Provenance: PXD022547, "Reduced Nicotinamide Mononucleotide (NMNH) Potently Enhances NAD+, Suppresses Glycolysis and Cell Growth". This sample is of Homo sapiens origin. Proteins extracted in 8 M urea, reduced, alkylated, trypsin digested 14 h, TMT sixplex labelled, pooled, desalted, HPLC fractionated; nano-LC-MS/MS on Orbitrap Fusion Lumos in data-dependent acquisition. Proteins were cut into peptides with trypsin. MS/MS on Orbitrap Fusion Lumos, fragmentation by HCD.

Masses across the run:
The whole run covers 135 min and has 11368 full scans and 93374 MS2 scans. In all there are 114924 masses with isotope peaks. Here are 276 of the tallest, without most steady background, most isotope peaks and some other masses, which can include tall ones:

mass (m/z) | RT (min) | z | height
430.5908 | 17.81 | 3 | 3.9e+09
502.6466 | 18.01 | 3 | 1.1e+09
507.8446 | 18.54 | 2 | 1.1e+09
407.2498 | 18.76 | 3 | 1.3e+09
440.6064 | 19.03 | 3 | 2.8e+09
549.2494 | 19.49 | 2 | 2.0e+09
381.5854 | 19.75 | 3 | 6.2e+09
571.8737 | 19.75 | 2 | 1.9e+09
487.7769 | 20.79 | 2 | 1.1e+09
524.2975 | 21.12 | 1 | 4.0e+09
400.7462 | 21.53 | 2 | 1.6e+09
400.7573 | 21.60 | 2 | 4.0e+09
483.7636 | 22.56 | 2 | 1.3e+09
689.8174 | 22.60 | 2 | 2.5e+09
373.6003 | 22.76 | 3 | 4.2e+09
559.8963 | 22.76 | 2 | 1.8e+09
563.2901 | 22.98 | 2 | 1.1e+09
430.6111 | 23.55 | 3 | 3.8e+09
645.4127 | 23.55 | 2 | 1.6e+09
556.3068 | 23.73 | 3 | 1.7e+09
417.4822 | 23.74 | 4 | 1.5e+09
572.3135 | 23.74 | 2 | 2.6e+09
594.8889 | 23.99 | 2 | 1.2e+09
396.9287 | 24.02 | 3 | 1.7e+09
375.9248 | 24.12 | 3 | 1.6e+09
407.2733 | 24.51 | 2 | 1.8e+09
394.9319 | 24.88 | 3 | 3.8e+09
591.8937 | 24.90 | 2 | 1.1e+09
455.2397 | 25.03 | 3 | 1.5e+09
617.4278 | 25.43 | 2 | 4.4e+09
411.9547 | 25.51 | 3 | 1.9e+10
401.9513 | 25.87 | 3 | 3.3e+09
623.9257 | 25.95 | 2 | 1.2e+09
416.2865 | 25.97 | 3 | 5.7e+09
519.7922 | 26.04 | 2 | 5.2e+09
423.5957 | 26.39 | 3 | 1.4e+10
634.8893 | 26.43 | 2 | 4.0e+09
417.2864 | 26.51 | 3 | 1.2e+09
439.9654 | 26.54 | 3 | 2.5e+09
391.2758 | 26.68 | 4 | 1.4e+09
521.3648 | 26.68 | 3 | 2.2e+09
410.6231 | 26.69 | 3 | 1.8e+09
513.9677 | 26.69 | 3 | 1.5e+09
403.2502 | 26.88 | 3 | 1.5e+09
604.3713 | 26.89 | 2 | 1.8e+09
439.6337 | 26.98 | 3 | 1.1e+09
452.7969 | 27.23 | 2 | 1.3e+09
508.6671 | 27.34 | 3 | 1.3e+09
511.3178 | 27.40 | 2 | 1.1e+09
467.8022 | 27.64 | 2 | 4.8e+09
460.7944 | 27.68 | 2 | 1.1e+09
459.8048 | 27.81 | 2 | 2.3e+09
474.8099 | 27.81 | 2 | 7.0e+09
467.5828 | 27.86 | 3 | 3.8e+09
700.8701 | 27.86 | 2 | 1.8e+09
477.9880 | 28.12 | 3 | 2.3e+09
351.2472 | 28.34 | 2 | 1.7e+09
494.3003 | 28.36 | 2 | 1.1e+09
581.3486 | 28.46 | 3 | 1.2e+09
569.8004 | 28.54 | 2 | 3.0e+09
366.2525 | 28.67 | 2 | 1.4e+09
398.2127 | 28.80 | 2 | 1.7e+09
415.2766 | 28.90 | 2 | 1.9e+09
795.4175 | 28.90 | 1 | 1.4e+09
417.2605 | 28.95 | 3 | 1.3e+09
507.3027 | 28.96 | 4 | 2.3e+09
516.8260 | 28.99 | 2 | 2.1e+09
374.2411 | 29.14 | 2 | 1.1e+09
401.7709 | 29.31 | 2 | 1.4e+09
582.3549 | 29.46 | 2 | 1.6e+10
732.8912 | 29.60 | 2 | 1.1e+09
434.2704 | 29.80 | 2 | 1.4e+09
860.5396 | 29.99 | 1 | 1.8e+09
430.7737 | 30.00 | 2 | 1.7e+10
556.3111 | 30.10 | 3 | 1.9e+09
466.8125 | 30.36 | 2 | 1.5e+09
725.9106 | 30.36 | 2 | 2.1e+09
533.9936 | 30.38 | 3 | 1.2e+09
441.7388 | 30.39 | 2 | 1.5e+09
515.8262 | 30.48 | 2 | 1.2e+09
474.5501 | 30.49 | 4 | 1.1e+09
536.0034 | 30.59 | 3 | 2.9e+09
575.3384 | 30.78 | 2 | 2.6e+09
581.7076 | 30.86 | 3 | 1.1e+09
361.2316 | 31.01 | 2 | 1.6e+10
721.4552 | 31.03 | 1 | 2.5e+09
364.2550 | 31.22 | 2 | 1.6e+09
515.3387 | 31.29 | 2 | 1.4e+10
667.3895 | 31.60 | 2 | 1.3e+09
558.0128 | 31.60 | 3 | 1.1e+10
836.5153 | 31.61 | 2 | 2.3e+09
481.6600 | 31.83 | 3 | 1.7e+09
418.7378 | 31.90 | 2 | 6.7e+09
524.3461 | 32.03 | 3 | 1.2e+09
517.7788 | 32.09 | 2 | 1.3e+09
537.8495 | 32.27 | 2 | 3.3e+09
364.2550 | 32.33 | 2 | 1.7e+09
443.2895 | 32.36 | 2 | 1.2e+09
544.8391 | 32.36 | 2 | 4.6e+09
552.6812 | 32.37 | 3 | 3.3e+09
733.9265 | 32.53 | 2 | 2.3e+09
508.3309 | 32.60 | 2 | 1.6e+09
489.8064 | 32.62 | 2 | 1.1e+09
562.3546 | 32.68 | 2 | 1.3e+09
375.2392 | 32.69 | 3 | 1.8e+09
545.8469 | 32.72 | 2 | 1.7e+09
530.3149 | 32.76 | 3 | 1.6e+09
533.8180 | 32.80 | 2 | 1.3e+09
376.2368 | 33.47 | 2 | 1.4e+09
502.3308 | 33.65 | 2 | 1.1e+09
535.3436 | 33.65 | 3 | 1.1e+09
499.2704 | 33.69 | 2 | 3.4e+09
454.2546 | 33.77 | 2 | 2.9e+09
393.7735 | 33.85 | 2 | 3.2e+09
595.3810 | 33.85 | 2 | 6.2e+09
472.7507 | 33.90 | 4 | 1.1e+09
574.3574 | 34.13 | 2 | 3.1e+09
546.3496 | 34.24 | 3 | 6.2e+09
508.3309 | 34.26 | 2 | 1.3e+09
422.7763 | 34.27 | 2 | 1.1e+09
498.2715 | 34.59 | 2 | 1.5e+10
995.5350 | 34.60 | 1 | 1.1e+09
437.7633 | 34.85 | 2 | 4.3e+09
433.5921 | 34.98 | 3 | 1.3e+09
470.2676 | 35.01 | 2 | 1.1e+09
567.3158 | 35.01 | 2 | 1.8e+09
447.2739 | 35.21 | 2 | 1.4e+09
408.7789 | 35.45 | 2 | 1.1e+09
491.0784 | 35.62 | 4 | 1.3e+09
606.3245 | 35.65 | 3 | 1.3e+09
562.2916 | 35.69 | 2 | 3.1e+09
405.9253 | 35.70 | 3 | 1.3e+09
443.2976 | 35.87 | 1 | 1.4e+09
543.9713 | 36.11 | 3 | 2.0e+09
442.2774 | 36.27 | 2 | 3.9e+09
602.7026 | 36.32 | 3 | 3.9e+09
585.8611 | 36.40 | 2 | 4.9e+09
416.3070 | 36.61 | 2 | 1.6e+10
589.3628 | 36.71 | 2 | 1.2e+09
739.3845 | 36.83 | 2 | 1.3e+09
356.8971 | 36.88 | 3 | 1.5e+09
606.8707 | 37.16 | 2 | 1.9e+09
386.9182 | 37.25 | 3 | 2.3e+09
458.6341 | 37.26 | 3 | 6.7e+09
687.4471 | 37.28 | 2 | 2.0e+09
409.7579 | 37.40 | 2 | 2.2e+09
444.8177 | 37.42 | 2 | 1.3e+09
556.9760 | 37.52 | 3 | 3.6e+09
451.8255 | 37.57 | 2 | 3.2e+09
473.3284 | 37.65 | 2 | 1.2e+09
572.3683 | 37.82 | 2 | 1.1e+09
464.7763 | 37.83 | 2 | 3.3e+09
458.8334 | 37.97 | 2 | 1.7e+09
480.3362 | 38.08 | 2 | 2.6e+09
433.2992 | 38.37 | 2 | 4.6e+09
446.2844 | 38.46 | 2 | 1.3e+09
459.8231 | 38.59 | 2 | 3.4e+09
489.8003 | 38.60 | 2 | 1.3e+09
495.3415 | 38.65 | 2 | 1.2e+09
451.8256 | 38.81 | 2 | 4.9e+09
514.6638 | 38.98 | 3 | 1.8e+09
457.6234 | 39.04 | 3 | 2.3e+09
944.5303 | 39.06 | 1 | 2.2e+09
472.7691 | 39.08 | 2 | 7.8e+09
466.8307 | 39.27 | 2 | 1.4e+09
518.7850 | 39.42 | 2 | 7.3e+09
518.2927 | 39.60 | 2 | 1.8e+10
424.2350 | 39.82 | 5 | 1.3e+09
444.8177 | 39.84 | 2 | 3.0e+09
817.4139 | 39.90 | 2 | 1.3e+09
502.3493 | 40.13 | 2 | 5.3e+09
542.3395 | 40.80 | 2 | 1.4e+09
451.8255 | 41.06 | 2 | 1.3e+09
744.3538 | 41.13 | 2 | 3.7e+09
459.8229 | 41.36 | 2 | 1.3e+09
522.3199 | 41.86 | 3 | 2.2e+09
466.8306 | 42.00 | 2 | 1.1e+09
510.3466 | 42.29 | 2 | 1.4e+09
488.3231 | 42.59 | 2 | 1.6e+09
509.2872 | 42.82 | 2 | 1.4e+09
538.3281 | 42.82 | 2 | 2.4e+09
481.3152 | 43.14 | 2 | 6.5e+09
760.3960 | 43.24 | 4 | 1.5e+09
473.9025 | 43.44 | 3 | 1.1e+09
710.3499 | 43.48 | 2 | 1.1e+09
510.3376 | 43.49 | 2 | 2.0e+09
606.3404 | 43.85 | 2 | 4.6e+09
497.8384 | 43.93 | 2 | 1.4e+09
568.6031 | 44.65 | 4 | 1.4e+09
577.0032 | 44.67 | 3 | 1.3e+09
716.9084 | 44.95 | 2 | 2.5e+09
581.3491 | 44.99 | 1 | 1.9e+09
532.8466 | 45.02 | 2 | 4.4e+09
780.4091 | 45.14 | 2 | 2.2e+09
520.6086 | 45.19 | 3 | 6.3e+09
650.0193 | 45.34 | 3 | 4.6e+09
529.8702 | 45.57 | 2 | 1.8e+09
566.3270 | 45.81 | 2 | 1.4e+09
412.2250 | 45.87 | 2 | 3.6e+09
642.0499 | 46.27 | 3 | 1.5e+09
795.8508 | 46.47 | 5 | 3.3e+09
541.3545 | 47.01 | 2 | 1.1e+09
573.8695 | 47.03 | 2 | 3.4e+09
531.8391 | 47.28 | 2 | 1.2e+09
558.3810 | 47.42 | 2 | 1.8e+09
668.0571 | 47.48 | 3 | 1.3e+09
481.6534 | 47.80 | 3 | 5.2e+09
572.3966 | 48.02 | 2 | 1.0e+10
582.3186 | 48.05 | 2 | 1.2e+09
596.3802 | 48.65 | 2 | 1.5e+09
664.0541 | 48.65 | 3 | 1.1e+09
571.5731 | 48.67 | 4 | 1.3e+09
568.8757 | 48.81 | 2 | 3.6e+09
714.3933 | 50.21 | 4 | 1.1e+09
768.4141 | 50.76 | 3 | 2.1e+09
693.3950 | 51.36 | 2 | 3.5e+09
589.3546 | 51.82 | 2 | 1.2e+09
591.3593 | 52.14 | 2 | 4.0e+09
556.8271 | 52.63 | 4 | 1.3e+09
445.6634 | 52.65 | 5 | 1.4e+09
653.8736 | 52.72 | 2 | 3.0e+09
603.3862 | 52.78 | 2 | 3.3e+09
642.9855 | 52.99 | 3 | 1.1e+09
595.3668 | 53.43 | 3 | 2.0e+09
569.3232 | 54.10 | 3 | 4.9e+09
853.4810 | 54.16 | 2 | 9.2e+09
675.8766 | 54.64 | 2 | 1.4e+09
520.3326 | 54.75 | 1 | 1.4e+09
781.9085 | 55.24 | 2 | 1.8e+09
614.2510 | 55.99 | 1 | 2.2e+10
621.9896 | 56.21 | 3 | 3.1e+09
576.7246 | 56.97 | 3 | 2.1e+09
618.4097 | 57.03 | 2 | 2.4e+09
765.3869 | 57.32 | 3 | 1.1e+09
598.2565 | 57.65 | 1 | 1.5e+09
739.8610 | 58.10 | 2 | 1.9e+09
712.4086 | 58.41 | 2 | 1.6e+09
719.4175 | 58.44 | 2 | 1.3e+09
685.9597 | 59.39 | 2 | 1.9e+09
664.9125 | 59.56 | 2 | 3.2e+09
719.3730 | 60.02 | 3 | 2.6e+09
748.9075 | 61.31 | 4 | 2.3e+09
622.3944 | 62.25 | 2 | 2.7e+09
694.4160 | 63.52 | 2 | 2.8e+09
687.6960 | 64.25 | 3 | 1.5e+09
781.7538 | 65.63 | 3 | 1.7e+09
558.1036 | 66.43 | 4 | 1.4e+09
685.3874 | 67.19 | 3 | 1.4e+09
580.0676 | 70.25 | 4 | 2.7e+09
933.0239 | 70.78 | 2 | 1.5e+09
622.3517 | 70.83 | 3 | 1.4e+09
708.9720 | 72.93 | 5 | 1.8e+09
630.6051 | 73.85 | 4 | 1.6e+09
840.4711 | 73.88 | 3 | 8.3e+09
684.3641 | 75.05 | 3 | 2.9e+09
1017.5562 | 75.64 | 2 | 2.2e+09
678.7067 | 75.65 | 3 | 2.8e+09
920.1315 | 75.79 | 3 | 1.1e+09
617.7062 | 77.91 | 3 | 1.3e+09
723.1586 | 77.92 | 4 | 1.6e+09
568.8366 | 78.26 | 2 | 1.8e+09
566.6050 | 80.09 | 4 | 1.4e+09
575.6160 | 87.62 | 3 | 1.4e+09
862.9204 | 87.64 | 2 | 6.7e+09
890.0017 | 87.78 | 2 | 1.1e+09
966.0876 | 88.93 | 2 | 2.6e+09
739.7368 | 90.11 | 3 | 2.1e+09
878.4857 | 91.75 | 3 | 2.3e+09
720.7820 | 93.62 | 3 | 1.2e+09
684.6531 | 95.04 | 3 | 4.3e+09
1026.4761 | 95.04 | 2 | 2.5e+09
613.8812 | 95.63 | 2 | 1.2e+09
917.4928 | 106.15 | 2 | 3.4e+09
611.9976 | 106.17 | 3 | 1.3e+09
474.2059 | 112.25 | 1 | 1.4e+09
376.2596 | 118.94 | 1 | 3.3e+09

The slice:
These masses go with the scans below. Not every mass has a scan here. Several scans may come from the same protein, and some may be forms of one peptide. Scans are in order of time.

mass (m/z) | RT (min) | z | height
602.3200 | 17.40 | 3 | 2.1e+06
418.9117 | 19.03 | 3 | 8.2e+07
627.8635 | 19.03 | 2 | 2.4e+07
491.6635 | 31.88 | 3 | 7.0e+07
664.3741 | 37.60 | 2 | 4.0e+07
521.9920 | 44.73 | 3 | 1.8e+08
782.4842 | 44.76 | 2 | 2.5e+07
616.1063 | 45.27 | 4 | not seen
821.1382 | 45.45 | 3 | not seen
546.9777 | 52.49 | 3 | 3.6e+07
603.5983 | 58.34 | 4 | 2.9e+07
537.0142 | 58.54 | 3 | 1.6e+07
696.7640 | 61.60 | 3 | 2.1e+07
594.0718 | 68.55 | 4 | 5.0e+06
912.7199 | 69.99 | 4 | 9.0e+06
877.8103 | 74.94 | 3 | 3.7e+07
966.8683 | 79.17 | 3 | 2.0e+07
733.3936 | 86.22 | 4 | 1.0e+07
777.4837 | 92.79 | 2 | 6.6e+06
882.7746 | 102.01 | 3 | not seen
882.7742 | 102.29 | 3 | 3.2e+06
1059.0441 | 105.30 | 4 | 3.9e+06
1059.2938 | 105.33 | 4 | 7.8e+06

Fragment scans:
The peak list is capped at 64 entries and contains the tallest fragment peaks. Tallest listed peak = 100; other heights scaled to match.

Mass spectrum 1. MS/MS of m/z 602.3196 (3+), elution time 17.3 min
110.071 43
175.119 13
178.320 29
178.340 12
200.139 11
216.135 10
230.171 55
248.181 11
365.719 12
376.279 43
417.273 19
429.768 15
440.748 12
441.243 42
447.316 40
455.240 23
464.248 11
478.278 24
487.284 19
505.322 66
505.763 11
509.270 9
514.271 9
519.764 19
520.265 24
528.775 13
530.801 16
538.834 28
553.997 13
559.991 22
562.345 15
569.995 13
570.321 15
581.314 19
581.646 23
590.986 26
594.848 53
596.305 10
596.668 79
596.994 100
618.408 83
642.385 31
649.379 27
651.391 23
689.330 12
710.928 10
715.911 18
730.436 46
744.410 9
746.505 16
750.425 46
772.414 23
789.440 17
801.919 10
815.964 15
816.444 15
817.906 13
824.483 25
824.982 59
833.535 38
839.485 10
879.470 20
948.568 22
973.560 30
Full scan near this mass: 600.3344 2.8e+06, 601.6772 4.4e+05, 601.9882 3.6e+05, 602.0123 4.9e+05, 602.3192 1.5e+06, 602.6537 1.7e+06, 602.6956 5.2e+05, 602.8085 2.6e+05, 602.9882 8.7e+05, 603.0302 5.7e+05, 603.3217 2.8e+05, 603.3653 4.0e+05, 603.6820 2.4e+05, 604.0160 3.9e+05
Sequence: QSK(tmt)SEHETSDAK(tmt)
How sure: almost certain
Source protein: Ubiquitin carboxyl-terminal hydrolase 8 (USP8, P40818)
Fragment assignments:
mz,ion
376.279,y1
447.316,y2
562.345,y3
649.379,y4
750.425,y5
879.470,y6
789.440,b5
642.385,b4-18
772.414,b5-17
455.240,b6-17(2+)
519.764,b7-17(2+)
110.071,Imm-H
230.171,tag ion
520.265,b7-17(2+) isotope

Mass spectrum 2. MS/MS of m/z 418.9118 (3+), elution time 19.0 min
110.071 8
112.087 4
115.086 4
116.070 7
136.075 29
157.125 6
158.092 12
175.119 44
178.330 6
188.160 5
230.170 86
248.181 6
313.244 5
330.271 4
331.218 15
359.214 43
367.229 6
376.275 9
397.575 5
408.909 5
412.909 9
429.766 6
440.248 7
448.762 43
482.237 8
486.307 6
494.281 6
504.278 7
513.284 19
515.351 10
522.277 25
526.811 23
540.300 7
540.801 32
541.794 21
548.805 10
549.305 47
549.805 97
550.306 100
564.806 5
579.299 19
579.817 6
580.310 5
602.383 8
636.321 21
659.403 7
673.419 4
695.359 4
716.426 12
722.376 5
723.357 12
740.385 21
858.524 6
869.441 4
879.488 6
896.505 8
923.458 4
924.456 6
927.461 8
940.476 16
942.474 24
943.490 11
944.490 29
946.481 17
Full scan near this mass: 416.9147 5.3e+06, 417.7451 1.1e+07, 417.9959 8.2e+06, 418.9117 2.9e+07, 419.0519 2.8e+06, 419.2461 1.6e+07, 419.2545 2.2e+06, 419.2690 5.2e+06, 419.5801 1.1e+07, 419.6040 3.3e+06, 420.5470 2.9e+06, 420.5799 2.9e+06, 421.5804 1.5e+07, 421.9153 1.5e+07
Sequence: (tmt)-EYGGSK(tmt)R
How sure: almost certain
Source protein: Cytospin-B (SPECC1, Q5M775) (or a close relative)
Fragment assignments:
mz,ion
175.119,y1
367.229,y5(2+)
896.505,y6
448.762,y6(2+)
359.214,b1
522.277,b2
579.299,b3
636.321,b4
723.357,b5
540.801,b6(2+)
158.092,y1-17
515.351,y2-17
602.383,y3-17
659.403,y4-17
716.426,y5-17
879.488,y6-17
440.248,y6-17(2+)
331.218,a1
494.281,a2
695.359,a5
412.909,parent-18(3+)
112.087,Imm-R-17
136.075,Imm-Y
230.170,tag ion

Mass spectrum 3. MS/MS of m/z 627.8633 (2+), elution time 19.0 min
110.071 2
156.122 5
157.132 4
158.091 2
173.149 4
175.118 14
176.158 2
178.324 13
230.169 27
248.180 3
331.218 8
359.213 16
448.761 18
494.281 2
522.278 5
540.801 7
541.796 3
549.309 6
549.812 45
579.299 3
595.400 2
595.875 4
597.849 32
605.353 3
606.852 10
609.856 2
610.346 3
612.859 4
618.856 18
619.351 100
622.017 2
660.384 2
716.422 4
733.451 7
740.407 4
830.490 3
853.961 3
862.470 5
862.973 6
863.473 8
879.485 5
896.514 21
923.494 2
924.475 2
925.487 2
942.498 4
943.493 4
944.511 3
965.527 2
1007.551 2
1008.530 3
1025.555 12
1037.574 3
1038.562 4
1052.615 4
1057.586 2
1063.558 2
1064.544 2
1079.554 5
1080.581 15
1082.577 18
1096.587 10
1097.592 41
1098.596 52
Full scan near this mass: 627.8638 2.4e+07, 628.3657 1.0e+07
Same neutral mass as scan 2, at another charge and at about the same time. Shared peaks include that scan's b1, b2, b3, b6(2+), y1, y6 and y6(2+).
Sequence: (tmt)-EYGGSK(tmt)R
How sure: highly likely
Source protein: Cytospin-B (SPECC1, Q5M775) (or a close relative)
Fragment assignments:
mz,ion
175.118,y1
733.451,y5
896.514,y6
448.761,y6(2+)
359.213,b1
522.278,b2
579.299,b3
540.801,b6(2+)
158.091,y1-17
716.422,y5-17
879.485,y6-17
331.218,a1
494.281,a2
618.856,parent-18(2+)
619.351,parent-17(2+)
230.169,tag ion

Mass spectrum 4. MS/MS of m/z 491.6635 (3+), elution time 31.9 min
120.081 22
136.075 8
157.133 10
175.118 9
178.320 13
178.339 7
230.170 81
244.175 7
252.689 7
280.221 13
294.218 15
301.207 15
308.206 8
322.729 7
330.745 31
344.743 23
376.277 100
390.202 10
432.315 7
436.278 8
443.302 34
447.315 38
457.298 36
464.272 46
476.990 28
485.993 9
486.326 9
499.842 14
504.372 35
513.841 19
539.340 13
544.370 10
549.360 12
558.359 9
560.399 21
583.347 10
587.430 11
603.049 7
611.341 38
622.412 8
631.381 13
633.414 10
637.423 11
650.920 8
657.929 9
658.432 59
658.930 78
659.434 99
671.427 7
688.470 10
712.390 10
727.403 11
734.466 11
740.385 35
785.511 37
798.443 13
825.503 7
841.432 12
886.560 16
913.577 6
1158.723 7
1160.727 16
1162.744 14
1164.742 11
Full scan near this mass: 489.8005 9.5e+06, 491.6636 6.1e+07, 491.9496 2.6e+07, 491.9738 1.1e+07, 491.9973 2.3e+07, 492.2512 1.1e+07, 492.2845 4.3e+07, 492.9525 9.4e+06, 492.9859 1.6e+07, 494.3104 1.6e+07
Sequence: (tmt)-K(tmt)TPQLAK(tmt)
How sure: almost certain
Source protein: HAUS augmin-like complex subunit 8 (HAUS8, Q9BT25)
Fragment assignments:
mz,ion
376.277,y1
447.315,y2
560.399,y3
785.511,y5
886.560,y6
587.430,b1
294.218,b1(2+)
344.743,b2(2+)
457.298,b4(2+)
513.841,b5(2+)
549.360,b6(2+)
671.427,y4-17
485.993,parent-17(3+)
230.170,tag ion
486.326,parent-17(3+) isotope

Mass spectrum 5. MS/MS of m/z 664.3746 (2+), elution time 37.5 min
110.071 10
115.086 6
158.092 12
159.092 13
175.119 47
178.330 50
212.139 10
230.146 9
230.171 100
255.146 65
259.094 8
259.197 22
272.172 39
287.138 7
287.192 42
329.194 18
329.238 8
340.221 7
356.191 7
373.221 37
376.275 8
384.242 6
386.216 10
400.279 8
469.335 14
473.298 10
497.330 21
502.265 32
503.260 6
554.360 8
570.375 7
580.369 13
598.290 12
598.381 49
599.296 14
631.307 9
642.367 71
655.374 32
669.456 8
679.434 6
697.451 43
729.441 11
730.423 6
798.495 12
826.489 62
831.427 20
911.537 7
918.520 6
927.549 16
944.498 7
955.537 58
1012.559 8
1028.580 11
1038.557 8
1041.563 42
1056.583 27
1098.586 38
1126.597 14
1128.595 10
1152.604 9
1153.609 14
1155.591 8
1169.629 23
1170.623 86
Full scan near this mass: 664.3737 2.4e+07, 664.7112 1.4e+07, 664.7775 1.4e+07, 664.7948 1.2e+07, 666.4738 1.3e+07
Sequence: (tmt)-GPLTVEETPR
How sure: almost certain
Source protein: Mediator of DNA damage checkpoint protein 1 (MDC1, Q14676)
Fragment assignments:
mz,ion
175.119,y1
272.172,y2
373.221,y3
502.265,y4
631.307,y5
831.427,y7
944.498,y8
1041.563,y9
287.192,b1
384.242,b2
497.330,b3
598.381,b4
697.451,b5
826.489,b6
955.537,b7
1056.583,b8
158.092,y1-17
255.146,y2-17
356.191,y3-17
580.369,b4-18
679.434,b5-18
1038.557,b8-18
259.197,a1
469.335,a3
669.456,a5
798.495,a6
1028.580,a8
655.374,parent-18(2+)
259.094,internal-EE
230.171,tag ion

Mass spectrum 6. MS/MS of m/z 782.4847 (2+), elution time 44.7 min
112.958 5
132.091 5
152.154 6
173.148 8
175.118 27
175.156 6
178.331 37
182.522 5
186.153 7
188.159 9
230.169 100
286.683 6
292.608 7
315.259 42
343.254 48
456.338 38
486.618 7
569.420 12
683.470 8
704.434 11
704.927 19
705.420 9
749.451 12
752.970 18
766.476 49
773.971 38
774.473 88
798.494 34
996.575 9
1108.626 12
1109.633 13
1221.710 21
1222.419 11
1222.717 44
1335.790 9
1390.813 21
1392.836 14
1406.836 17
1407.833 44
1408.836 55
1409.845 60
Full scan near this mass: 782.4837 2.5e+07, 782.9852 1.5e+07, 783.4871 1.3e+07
Sequence: (tmt)-ILINDAYK(tmt)R
How sure: almost certain
Source protein: Mitochondrial inner membrane m-AAA protease component AFG3L2 (AFG3L2, Q9Y4W6)
Fragment assignments:
mz,ion
175.118,y1
766.476,y4
1108.626,y7
1221.710,y8
343.254,b1
456.338,b2
569.420,b3
683.470,b4
798.494,b5
749.451,y4-17
315.259,a1
773.971,parent-17(2+)
230.169,tag ion
1109.633,y7 isotope

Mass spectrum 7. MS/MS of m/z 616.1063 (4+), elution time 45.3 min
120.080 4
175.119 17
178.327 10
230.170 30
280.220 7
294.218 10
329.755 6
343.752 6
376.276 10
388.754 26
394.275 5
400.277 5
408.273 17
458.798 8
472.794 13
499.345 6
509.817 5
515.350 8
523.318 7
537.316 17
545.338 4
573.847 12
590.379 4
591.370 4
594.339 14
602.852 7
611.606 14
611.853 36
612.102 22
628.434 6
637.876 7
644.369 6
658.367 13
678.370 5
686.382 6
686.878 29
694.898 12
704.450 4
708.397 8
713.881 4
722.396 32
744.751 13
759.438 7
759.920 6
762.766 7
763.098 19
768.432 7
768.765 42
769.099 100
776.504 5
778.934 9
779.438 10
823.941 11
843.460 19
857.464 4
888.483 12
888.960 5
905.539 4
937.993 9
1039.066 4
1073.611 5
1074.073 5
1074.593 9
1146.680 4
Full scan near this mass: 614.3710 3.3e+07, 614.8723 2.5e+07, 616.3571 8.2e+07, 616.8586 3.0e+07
Sequence: (tmt)-K(tmt)VEEENQGALEMIK(tmt)R
How sure: almost certain
Source protein: Cytospin-B (SPECC1, Q5M775)
Fragment assignments:
mz,ion
175.119,y1
776.504,y4
388.754,y4(2+)
905.539,y5
509.817,y6(2+)
545.338,y7(2+)
1146.680,y8
573.847,y8(2+)
637.876,y9(2+)
694.898,y10(2+)
823.941,y12(2+)
937.993,y14(2+)
294.218,b1(2+)
343.752,b2(2+)
408.273,b3(2+)
472.794,b4(2+)
537.316,b5(2+)
594.339,b6(2+)
658.367,b7(2+)
686.878,b8(2+)
722.396,b9(2+)
778.934,b10(2+)
843.460,b11(2+)
763.098,b14(3+)
515.350,y2-17
628.434,y3-17
686.382,y10-17(2+)
678.370,b8-17(2+)
713.881,b9-17(2+)
611.606,parent-18(4+)
611.853,parent-17(4+)
230.170,tag ion
612.102,parent-17(4+) isotope
779.438,b10(2+) isotope

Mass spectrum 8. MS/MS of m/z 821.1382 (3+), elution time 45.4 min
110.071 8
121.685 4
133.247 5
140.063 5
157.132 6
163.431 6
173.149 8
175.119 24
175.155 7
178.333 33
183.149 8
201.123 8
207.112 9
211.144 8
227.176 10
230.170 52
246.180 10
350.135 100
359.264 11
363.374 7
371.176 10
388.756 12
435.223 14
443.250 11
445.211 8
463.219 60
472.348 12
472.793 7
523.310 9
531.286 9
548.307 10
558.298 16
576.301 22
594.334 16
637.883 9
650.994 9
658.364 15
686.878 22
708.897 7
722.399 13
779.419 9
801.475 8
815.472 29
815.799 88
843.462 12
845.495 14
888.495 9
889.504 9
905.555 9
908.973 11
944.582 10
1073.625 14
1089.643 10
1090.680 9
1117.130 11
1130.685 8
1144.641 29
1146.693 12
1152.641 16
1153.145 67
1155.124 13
Same neutral mass as scan 7, in a different charge state and at about the same time. Shared peaks include scan 7's b8(2+), b9(2+), b11(2+), y1, y4(2+), y5, y8 and y9(2+).
Sequence: (tmt)-K(tmt)VEEENQGALEMIK(tmt)R
How sure: almost certain
Source protein: Cytospin-B (SPECC1, Q5M775)
Fragment assignments:
mz,ion
175.119,y1
388.756,y4(2+)
905.555,y5
1146.693,y8
637.883,y9(2+)
944.582,b4
472.793,b4(2+)
1073.625,b5
594.334,b6(2+)
658.364,b7(2+)
686.878,b8(2+)
722.399,b9(2+)
843.462,b11(2+)
908.973,b12(2+)
815.472,parent-17(3+)
445.211,internal-ALEM
230.170,tag ion

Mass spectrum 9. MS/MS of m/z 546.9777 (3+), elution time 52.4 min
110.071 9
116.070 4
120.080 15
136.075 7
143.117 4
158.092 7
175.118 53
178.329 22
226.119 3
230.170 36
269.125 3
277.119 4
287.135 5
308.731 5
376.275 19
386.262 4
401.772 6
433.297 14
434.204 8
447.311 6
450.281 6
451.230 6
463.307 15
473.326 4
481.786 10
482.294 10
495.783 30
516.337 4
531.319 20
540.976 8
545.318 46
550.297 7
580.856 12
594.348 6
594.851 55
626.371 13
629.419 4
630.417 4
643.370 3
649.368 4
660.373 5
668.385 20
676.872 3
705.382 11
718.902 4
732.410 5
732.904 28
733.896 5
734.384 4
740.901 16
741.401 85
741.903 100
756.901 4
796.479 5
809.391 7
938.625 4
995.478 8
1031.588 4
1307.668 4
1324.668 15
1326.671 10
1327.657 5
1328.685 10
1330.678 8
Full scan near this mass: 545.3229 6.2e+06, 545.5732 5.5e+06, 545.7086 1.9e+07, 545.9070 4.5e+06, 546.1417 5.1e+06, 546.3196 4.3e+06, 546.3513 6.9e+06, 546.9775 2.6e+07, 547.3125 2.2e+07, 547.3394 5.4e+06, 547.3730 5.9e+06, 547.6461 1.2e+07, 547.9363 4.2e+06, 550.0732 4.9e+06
Sequence: (tmt)-GK(tmt)WC(cam)VVFER
How sure: almost certain
Source protein: CWF19-like protein 1 (CWF19L1, Q69YN2)
Fragment assignments:
mz,ion
175.118,y1
451.230,y3
226.119,y3(2+)
550.297,y4
649.368,y5
809.391,y6
995.478,y7
676.872,y8(2+)
495.783,b4(2+)
545.318,b5(2+)
594.851,b6(2+)
668.385,b7(2+)
732.904,b8(2+)
158.092,y1-17
287.135,y2-17
434.204,y3-17
540.976,parent-18(3+)
120.080,Imm-F
230.170,tag ion

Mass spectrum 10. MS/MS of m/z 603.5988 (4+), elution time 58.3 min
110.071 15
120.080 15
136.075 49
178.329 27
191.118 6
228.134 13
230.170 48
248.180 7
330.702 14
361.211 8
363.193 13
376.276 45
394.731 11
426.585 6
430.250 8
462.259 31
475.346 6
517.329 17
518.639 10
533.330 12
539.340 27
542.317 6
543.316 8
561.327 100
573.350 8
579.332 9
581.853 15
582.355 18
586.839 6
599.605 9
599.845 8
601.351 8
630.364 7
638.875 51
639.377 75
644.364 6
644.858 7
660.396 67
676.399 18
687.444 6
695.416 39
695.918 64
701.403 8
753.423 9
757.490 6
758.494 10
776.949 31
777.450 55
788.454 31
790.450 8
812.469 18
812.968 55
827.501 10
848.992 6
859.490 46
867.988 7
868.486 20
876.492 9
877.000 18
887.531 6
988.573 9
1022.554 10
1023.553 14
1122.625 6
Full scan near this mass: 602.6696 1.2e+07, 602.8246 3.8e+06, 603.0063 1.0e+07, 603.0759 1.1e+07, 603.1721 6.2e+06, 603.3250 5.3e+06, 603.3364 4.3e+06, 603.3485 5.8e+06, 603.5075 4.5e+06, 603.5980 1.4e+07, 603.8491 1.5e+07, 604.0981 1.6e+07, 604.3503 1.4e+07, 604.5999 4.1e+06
Sequence: (tmt)-MTVVQAYINEK(tmt)HYK(tmt)
How sure: almost certain
Source protein: Plasma membrane calcium-transporting ATPase 1 (ATP2B1, P20020)
Fragment assignments:
mz,ion
376.276,y1
539.340,y2
676.399,y3
517.329,y4(2+)
581.853,y5(2+)
638.875,y6(2+)
695.416,y7(2+)
776.949,y8(2+)
812.469,y9(2+)
876.492,y10(2+)
361.211,b1
462.259,b2
561.327,b3
660.396,b4
788.454,b5
859.490,b6
1022.554,b7
630.364,y6-17(2+)
867.988,y10-17(2+)
543.316,b3-18
533.330,a3
228.134,internal-VQ
601.351,internal-NEK(tmt)
110.071,Imm-H
136.075,Imm-Y
230.170,tag ion
582.355,y5(2+) isotope
639.377,y6(2+) isotope
695.918,y7(2+) isotope
777.450,y8(2+) isotope
877.000,y10(2+) isotope

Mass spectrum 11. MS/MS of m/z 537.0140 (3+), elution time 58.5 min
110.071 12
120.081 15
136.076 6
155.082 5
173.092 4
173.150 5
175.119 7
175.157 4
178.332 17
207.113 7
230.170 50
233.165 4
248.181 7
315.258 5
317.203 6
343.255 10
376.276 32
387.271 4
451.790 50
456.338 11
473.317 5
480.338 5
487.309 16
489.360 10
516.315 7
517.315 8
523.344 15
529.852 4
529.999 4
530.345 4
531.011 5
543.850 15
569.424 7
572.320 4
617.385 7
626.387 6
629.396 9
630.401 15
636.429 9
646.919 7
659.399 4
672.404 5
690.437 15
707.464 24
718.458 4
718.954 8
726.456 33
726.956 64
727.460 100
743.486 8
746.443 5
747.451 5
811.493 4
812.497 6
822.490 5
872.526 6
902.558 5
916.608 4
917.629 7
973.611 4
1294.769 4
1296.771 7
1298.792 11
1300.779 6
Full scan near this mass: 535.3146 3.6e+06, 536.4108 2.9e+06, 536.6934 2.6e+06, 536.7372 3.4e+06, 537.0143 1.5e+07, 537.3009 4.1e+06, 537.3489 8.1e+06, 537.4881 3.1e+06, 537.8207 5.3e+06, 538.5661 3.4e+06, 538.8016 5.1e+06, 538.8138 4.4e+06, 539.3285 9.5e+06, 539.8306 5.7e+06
Sequence: (tmt)-SLK(tmt)DALFK(tmt)
How sure: almost certain
Source protein: Ubiquitin carboxyl-terminal hydrolase 8 (USP8, P40818)
Fragment assignments:
mz,ion
376.276,y1
523.344,y2
636.429,y3
707.464,y4
822.490,y5
646.919,y7(2+)
317.203,b1
451.790,b4(2+)
973.611,b5
487.309,b5(2+)
543.850,b6(2+)
617.385,b7(2+)
690.437,y4-17
531.011,parent-18(3+)
120.081,Imm-F
230.170,tag ion

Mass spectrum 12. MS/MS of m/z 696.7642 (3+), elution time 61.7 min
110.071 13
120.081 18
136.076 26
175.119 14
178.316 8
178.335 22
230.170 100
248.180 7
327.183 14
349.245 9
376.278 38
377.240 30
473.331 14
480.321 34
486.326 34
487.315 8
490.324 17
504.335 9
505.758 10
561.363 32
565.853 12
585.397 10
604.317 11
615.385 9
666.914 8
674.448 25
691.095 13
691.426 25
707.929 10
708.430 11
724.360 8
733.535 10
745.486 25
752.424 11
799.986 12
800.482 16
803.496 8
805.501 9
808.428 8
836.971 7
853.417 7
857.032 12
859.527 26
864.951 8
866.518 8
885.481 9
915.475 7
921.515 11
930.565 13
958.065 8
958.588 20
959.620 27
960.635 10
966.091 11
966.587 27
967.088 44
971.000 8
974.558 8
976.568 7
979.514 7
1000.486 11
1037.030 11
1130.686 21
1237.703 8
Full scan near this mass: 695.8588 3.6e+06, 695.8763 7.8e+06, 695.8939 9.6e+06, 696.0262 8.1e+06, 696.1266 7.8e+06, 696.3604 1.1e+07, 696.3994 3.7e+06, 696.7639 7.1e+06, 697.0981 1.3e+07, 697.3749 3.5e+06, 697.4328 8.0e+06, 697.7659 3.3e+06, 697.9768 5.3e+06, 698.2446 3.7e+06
Sequence: (tmt)-FIALANVGNPEK(tmt)K(tmt)
How sure: almost certain
Source protein: CWF19-like protein 1 (CWF19L1, Q69YN2)
Fragment assignments:
mz,ion
376.278,y1
733.535,y2
959.620,y4
480.321,y4(2+)
1130.686,y6
565.853,y6(2+)
615.385,y7(2+)
707.929,y9(2+)
799.986,y11(2+)
377.240,b1
490.324,b2
561.363,b3
674.448,b4
745.486,b5
859.527,b6
958.588,b7
349.245,a1
691.095,parent-17(3+)
120.081,Imm-F
230.170,tag ion
691.426,parent-17(3+) isotope
708.430,y9(2+) isotope
800.482,y11(2+) isotope

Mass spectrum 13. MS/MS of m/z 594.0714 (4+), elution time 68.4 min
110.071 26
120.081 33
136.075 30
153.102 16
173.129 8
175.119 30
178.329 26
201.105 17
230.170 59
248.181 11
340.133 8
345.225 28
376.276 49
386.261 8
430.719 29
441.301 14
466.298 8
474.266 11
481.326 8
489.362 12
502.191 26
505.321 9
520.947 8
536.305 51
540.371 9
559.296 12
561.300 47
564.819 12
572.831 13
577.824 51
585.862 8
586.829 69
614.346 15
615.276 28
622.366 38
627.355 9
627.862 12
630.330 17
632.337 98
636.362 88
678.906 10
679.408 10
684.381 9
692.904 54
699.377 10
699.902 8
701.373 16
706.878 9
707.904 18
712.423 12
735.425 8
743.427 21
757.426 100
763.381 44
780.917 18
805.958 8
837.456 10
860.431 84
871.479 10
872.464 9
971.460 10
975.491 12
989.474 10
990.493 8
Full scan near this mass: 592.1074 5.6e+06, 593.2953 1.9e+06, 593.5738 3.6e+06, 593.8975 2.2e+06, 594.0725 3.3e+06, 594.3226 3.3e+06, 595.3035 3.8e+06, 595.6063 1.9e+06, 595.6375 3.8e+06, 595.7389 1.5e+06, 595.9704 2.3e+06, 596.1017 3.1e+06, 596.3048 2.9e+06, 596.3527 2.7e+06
Sequence: DRDDIVK(tmt)TVIEPMASEGLR
How sure: almost certain
Source protein: Plasma membrane calcium-transporting ATPase 1 (ATP2B1, P20020)
Fragment assignments:
mz,ion
175.119,y1
345.225,y3
474.266,y4
561.300,y5
632.337,y6
763.381,y7
860.431,y8
430.719,y8(2+)
989.474,y9
502.191,b4
615.276,b5
536.305,b7(2+)
586.829,b8(2+)
636.362,b9(2+)
692.904,b10(2+)
757.426,b11(2+)
805.958,b12(2+)
871.479,b13(2+)
971.460,y9-18
577.824,b8-18(2+)
627.355,b9-18(2+)
230.170,tag ion
627.862,b9-18(2+) isotope

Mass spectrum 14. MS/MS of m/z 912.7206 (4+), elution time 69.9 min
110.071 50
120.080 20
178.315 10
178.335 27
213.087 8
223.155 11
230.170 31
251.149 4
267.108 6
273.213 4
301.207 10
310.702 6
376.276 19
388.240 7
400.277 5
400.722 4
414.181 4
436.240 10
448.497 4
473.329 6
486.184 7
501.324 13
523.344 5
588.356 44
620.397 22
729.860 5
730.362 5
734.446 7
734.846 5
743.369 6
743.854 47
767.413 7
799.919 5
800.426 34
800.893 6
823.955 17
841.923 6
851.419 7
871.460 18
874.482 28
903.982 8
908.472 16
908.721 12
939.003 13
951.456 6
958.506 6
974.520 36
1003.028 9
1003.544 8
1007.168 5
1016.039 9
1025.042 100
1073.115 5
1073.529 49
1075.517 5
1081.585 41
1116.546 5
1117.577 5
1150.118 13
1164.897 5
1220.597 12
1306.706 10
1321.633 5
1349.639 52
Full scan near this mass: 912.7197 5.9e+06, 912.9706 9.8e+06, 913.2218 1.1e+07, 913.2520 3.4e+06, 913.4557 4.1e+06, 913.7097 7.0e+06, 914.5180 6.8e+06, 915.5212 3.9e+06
Sequence: (tmt)-ASLSPDASDFEHITAETPSRPLSSTSNPFK(tmt)
How sure: almost certain
Source protein: Cytospin-B (SPECC1, Q5M775)
Fragment assignments:
mz,ion
376.276,y1
523.344,y2
620.397,y3
310.702,y3(2+)
734.446,y4
1306.706,y10
823.955,y13(2+)
874.482,y14(2+)
939.003,y15(2+)
974.520,y16(2+)
1025.042,y17(2+)
1081.585,y18(2+)
1150.118,y19(2+)
1116.546,y29(3+)
301.207,b1
388.240,b2
501.324,b3
588.356,b4
800.426,b6
958.506,b8
1073.529,b9
1220.597,b10
1349.639,b11
743.854,b12(2+)
1016.039,y17-18(2+)
734.846,b12-18(2+)
841.923,b14-18(2+)
273.213,a1
473.329,a3
908.472,parent-17(4+)
213.087,internal-PD
223.155,internal-HI-28
251.149,internal-HI
267.108,internal-EH
486.184,internal-PDASD
110.071,Imm-H
120.080,Imm-F
230.170,tag ion
908.721,parent-17(4+) isotope

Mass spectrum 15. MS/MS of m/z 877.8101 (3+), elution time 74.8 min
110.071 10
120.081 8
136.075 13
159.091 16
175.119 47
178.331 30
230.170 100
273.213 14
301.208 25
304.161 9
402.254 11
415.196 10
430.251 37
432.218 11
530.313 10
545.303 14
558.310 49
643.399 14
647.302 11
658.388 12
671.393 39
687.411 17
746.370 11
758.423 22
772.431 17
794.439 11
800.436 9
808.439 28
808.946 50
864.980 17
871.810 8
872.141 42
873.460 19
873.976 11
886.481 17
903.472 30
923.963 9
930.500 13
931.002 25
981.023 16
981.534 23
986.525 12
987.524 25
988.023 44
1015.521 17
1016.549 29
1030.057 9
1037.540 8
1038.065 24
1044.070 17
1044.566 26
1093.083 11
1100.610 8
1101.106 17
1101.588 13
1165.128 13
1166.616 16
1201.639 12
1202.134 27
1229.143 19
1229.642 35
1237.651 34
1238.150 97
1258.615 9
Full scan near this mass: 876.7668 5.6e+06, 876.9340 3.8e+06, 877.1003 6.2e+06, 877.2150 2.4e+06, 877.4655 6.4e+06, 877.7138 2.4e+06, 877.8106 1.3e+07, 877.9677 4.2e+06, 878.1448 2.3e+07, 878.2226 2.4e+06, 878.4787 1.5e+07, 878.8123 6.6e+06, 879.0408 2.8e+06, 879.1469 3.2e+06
Sequence: (tmt)-AEQLSQENEK(tmt)LMNLLQER
How sure: almost certain
Source protein: Cytospin-B (SPECC1, Q5M775)
Fragment assignments:
mz,ion
175.119,y1
304.161,y2
432.218,y3
545.303,y4
658.388,y5
772.431,y6
903.472,y7
1016.549,y8
687.411,y9(2+)
808.946,y11(2+)
981.023,y14(2+)
1101.588,y16(2+)
301.208,b1
430.251,b2
558.310,b3
671.393,b4
758.423,b5
886.481,b6
1015.521,b7
1258.615,b9
808.439,b10(2+)
864.980,b11(2+)
930.500,b12(2+)
987.524,b13(2+)
1044.070,b14(2+)
1100.610,b15(2+)
1229.143,b17(2+)
415.196,y3-17
800.436,y11-17(2+)
1093.083,y16-17(2+)
273.213,a1
402.254,a2
530.313,a3
643.399,a4
871.810,parent-18(3+)
872.141,parent-17(3+)
230.170,tag ion
931.002,b12(2+) isotope
981.534,y14(2+) isotope
988.023,b13(2+) isotope
1044.566,b14(2+) isotope
1101.106,b15(2+) isotope
1229.642,b17(2+) isotope

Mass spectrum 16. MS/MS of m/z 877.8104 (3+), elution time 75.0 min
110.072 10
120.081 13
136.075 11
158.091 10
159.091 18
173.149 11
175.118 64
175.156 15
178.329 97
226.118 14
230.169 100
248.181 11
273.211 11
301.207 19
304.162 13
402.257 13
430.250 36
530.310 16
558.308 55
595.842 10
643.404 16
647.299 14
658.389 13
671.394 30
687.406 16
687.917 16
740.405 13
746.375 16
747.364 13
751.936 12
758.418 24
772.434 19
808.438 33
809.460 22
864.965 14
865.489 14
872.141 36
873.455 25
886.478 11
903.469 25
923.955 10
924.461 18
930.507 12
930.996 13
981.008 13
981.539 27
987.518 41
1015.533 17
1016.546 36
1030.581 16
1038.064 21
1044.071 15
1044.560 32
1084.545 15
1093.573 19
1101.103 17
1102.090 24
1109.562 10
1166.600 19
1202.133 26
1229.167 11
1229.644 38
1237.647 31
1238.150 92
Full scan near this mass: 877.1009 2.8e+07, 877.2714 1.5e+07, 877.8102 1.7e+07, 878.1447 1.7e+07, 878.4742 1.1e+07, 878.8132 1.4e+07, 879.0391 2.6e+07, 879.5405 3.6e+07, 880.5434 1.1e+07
Same precursor as scan 15 and at about the same time. The peaks in common include scan 15's y1, y2, y5, y6, y7, y8, y9(2+) and y14(2+).
Sequence: (tmt)-AEQLSQENEK(tmt)LMNLLQER
How sure: almost certain
Source protein: Cytospin-B (SPECC1, Q5M775)
Fragment assignments:
mz,ion
175.118,y1
304.162,y2
658.389,y5
772.434,y6
903.469,y7
1016.546,y8
687.406,y9(2+)
751.936,y10(2+)
981.008,y14(2+)
301.207,b1
430.250,b2
558.308,b3
671.394,b4
758.418,b5
886.478,b6
1015.533,b7
808.438,b10(2+)
864.965,b11(2+)
930.507,b12(2+)
987.518,b13(2+)
1044.071,b14(2+)
1229.167,b17(2+)
158.091,y1-17
740.405,b5-18
273.211,a1
402.257,a2
530.310,a3
872.141,parent-17(3+)
230.169,tag ion

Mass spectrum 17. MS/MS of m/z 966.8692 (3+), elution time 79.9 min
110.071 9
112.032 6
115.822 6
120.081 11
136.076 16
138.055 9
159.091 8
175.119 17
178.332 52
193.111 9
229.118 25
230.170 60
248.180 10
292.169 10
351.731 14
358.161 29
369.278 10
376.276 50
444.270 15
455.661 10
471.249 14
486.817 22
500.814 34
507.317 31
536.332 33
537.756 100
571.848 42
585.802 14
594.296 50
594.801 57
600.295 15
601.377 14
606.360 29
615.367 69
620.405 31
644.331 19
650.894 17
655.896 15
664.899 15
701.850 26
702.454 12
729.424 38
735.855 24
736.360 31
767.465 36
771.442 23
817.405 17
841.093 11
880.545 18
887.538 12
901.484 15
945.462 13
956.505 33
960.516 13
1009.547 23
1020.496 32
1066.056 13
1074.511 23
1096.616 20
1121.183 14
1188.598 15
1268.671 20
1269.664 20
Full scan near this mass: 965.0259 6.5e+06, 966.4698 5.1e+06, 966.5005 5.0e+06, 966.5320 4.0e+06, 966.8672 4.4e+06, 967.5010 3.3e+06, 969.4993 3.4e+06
Sequence: no confident match

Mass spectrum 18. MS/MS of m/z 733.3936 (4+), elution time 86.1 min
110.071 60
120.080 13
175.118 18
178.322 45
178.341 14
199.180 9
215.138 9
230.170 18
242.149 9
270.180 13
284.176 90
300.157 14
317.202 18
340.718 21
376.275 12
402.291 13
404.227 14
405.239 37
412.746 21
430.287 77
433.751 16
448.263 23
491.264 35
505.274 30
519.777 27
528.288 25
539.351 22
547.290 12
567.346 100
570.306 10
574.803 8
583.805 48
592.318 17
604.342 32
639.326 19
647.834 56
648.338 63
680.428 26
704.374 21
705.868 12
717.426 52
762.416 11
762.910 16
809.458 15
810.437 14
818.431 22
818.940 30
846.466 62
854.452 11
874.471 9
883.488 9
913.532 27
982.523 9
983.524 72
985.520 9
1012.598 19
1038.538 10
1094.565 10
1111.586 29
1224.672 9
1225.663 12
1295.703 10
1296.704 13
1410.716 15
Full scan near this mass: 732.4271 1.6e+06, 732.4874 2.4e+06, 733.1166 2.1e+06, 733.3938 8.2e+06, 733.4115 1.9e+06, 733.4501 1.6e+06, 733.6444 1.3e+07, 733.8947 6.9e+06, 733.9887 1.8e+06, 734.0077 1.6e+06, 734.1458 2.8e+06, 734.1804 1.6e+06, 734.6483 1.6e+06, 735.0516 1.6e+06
Sequence: (tmt)-SIHLEGDGQQLLDALQHELVTTQR
How sure: almost certain
Source protein: HAUS augmin-like complex subunit 8 (HAUS8, Q9BT25)
Fragment assignments:
mz,ion
175.118,y1
404.227,y3
505.274,y4
604.342,y5
717.426,y6
846.466,y7
983.524,y8
1111.586,y9
1224.672,y10
1295.703,y11
705.868,y12(2+)
762.416,y13(2+)
317.202,b1
430.287,b2
567.346,b3
284.176,b3(2+)
680.428,b4
340.718,b4(2+)
405.239,b5(2+)
433.751,b6(2+)
491.264,b7(2+)
1038.538,b8
519.777,b8(2+)
583.805,b9(2+)
647.834,b10(2+)
704.374,b11(2+)
818.431,b13(2+)
1094.565,y9-17
547.290,y9-18(2+)
810.437,y14-17(2+)
874.471,y15-17(2+)
574.803,b9-18(2+)
639.326,b10-17(2+)
402.291,a2
539.351,a3
242.149,internal-QL
300.157,internal-LEG
110.071,Imm-H
230.170,tag ion
648.338,b10(2+) isotope
818.940,b13(2+) isotope
1296.704,y11 isotope

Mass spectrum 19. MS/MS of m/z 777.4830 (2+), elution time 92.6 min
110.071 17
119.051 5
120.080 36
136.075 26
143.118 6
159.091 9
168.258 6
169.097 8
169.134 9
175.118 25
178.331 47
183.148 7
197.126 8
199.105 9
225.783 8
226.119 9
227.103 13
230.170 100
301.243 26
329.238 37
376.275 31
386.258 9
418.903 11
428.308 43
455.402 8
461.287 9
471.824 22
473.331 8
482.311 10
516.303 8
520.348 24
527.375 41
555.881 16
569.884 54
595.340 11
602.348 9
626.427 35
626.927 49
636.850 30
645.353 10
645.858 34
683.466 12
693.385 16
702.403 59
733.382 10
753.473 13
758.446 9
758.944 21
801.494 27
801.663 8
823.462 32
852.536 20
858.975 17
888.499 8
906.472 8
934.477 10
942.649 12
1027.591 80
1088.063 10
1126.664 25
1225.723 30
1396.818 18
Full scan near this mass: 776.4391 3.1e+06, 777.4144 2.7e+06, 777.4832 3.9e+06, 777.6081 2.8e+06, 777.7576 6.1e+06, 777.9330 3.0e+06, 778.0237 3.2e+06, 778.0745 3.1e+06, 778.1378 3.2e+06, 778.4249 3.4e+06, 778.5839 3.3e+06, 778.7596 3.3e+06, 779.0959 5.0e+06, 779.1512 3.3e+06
Sequence: (tmt)-VVVPEVPLGIFR
How sure: almost certain
Source protein: Bromodomain and WD repeat-containing protein 1 (BRWD1, Q9NSI6)
Fragment assignments:
mz,ion
175.118,y1
801.494,y7
1027.591,y9
1126.664,y10
1225.723,y11
329.238,b1
428.308,b2
527.375,b3
753.473,b5
852.536,b6
301.243,a1
120.080,Imm-F
230.170,tag ion

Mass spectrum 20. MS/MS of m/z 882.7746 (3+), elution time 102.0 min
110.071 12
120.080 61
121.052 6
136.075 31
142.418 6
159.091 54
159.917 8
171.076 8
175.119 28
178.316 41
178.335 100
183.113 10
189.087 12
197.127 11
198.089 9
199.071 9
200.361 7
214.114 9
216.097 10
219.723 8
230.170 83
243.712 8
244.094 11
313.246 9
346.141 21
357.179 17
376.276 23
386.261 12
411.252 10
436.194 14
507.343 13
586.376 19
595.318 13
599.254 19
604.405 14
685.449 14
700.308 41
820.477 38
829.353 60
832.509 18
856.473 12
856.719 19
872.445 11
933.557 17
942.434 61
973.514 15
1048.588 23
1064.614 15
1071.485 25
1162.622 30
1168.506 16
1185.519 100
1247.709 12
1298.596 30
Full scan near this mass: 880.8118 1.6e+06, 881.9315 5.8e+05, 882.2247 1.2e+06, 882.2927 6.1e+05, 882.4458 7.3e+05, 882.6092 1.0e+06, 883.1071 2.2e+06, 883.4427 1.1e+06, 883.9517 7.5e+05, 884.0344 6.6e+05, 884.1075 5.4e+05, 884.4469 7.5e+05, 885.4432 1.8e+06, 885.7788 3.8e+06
Sequence: DTFVK(tmt)LDNWLNELETYC(cam)TR
How sure: almost certain
Source protein: Ras-related protein Rab-18 (RAB18, Q9NP72)
Fragment assignments:
mz,ion
175.119,y1
436.194,y3
599.254,y4
700.308,y5
829.353,y6
942.434,y7
1071.485,y8
1185.519,y9
1298.596,y10
820.477,b5
933.557,b6
1048.588,b7
1162.622,b8
1168.506,y9-17
199.071,b2-18
346.141,b3-18
189.087,a2
216.097,internal-NE-28
244.094,internal-NE
357.179,internal-LNE
586.376,internal-K(tmt)LD
604.405,internal-FVK(tmt)
120.080,Imm-F
136.075,Imm-Y
159.091,Imm-W
230.170,tag ion

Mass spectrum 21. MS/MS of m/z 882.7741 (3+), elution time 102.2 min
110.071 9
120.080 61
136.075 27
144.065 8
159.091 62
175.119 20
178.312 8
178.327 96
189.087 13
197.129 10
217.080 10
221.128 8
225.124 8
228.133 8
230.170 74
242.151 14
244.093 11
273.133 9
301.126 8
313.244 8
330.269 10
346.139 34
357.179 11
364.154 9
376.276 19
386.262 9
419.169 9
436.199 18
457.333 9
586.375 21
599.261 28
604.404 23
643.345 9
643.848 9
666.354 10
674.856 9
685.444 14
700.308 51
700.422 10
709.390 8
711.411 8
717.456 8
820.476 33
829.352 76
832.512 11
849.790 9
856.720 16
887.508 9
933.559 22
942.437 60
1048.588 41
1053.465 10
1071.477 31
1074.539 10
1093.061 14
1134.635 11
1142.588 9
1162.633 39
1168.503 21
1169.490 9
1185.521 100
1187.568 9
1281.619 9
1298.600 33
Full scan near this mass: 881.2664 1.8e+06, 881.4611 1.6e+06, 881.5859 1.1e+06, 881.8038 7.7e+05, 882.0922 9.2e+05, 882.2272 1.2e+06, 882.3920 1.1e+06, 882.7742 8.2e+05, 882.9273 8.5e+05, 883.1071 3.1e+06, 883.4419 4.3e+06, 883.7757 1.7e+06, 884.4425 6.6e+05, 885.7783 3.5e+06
Same precursor as scan 20 and at about the same time. Shared peaks include scan 20's y3, y4, y5, y6, y7, y8, y9 and y10.
Sequence: DTFVK(tmt)LDNWLNELETYC(cam)TR
How sure: almost certain
Source protein: Ras-related protein Rab-18 (RAB18, Q9NP72)
Fragment assignments:
mz,ion
175.119,y1
436.199,y3
599.261,y4
700.308,y5
829.352,y6
942.437,y7
1071.477,y8
1185.521,y9
1298.600,y10
217.080,b2
364.154,b3
820.476,b5
933.559,b6
1048.588,b7
1162.633,b8
674.856,b9(2+)
419.169,y3-17
1053.465,y8-18
1168.503,y9-17
346.139,b3-18
666.354,b9-17(2+)
189.087,a2
1134.635,a8
228.133,internal-LN
244.093,internal-NE
357.179,internal-LNE
457.333,internal-VK(tmt)
586.375,internal-K(tmt)LD
604.404,internal-FVK(tmt)
685.444,internal-VK(tmt)LD
700.422,internal-K(tmt)LDN
120.080,Imm-F
136.075,Imm-Y
159.091,Imm-W
230.170,tag ion

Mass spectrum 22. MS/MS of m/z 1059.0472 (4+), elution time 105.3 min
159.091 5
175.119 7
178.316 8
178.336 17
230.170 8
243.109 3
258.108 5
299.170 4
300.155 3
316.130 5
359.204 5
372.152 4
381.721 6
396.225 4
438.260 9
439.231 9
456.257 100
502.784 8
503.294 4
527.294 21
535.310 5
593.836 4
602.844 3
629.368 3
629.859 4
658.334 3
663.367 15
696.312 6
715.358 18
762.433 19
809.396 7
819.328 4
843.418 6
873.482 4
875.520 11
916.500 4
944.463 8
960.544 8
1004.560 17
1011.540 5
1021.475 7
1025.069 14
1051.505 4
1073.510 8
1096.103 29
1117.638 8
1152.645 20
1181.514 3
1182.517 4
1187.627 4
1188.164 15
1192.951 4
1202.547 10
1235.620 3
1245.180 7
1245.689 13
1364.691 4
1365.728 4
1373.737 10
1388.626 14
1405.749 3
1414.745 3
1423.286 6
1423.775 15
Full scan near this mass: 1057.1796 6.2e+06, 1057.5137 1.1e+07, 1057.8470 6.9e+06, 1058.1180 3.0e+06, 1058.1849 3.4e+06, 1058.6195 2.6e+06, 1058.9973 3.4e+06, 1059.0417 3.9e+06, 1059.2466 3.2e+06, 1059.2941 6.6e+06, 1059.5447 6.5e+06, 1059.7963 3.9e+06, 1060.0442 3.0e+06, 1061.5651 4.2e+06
Sequence: (tmt)-SFAQVLELSAEASK(tmt)EAALANQEVWEETQGMAPPSR
How sure: almost certain
Source protein: HAUS augmin-like complex subunit 8 (HAUS8, Q9BT25)
Fragment assignments:
mz,ion
175.119,y1
359.204,y3
456.257,y4
527.294,y5
658.334,y6
715.358,y7
843.418,y8
944.463,y9
1073.510,y10
1202.547,y11
1388.626,y12
535.310,b3
663.367,b4
762.433,b5
875.520,b6
1004.560,b7
1117.638,b8
960.544,b14(2+)
1025.069,b15(2+)
1096.103,b17(2+)
1152.645,b18(2+)
1188.164,b19(2+)
1245.180,b20(2+)
1373.737,b22(2+)
439.231,y4-17
1414.745,b23-17(2+)
243.109,internal-NQ
258.108,internal-QE
299.170,internal-AQV
316.130,internal-WE
372.152,internal-NQE
159.091,Imm-W
230.170,tag ion
1245.689,b20(2+) isotope

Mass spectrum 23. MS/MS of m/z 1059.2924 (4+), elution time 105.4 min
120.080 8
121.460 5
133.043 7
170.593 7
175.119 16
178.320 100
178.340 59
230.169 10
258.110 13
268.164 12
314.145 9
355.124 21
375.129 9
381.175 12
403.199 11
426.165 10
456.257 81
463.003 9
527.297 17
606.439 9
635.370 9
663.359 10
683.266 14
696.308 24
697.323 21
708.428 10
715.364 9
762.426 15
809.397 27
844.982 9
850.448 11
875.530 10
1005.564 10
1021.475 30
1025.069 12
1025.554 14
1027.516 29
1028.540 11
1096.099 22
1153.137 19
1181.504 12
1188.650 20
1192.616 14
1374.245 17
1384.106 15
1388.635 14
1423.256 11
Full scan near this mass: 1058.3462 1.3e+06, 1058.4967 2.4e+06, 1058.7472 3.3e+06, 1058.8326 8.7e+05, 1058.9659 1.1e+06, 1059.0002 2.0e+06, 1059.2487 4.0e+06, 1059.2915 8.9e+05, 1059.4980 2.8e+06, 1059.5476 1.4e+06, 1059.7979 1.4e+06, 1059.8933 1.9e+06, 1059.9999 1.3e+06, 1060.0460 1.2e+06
Sequence: (tmt)-SFAQVLELSAEASK(tmt)EAALANQEVWEETQGMAPPSR with an M+1 precursor
How sure: more likely than not
Also possible: (tmt)-SFAQVLELSAEASK(tmt)EAALAN(deam)QEVWEETQGMAPPSR [less likely]
Source protein: HAUS augmin-like complex subunit 8 (HAUS8, Q9BT25)
Fragment assignments (first sequence):
mz,ion
175.119,y1
456.257,y4
527.297,y5
715.364,y7
1388.635,y12
663.359,b4
762.426,b5
875.530,b6
1025.069,b15(2+)
1096.099,b17(2+)
1423.256,b23(2+)
635.370,a4
314.145,internal-ANQ
120.080,Imm-F
230.169,tag ion

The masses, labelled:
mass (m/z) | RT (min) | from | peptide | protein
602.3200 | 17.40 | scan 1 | QSK(tmt)SEHETSDAK(tmt) | USP8
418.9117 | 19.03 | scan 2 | (tmt)-EYGGSK(tmt)R | SPECC1 (or a close relative)
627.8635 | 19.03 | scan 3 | (tmt)-EYGGSK(tmt)R | SPECC1 (or a close relative)
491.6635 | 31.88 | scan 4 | (tmt)-K(tmt)TPQLAK(tmt) | HAUS8
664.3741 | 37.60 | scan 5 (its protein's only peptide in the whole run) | (tmt)-GPLTVEETPR | MDC1 (rests on one peptide)
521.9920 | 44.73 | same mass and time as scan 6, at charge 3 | (tmt)-ILINDAYK(tmt)R | AFG3L2
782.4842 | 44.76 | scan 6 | (tmt)-ILINDAYK(tmt)R | AFG3L2
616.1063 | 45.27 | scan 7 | (tmt)-K(tmt)VEEENQGALEMIK(tmt)R | SPECC1
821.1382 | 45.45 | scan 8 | (tmt)-K(tmt)VEEENQGALEMIK(tmt)R | SPECC1
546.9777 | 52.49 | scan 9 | (tmt)-GK(tmt)WC(cam)VVFER | CWF19L1
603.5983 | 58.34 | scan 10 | (tmt)-MTVVQAYINEK(tmt)HYK(tmt) | ATP2B1
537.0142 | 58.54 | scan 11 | (tmt)-SLK(tmt)DALFK(tmt) | USP8
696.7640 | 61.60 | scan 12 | (tmt)-FIALANVGNPEK(tmt)K(tmt) | CWF19L1
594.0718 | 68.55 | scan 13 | DRDDIVK(tmt)TVIEPMASEGLR | ATP2B1
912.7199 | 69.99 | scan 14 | (tmt)-ASLSPDASDFEHITAETPSRPLSSTSNPFK(tmt) | SPECC1
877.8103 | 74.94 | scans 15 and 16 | (tmt)-AEQLSQENEK(tmt)LMNLLQER | SPECC1
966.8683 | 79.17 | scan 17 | unknown | -
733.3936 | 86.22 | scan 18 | (tmt)-SIHLEGDGQQLLDALQHELVTTQR | HAUS8
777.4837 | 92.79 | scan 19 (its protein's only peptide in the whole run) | (tmt)-VVVPEVPLGIFR | BRWD1 (rests on one peptide)
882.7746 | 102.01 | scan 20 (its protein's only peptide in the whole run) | DTFVK(tmt)LDNWLNELETYC(cam)TR | RAB18 (rests on one peptide)
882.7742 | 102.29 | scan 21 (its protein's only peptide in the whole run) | DTFVK(tmt)LDNWLNELETYC(cam)TR | RAB18 (rests on one peptide)
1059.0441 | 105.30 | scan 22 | (tmt)-SFAQVLELSAEASK(tmt)EAALANQEVWEETQGMAPPSR | HAUS8
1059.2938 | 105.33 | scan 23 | (tmt)-SFAQVLELSAEASK(tmt)EAALANQEVWEETQGMAPPSR with an M+1 precursor (uncertain) | HAUS8

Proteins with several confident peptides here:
- Scans 1 and 11: 2 peptides of Ubiquitin carboxyl-terminal hydrolase 8 (USP8, P40818). These scans cover residues 276-283 and 554-565 of its 1118 residues.
- Scans 2, 3, 7, 8, 14, 15 and 16: 4 peptides of Cytospin-B (SPECC1, Q5M775). These scans cover residues 322-351, 433-450, 497-511 and 959-965 of its 1068 residues. 1 of the peptides could also come from a close relative.
- Scans 4, 18, 22 and 23: 3 peptides of HAUS augmin-like complex subunit 8 (HAUS8, Q9BT25). These scans cover residues 115-121, 251-274 and 311-345 of its 410 residues.
- Scans 9 and 12: 2 peptides of CWF19-like protein 1 (CWF19L1, Q69YN2). These scans cover residues 223-235 and 400-408 of its 538 residues.
- Scans 10 and 13: 2 peptides of Plasma membrane calcium-transporting ATPase 1 (ATP2B1, P20020). These scans cover residues 485-498 and 628-646 of its 1220 residues.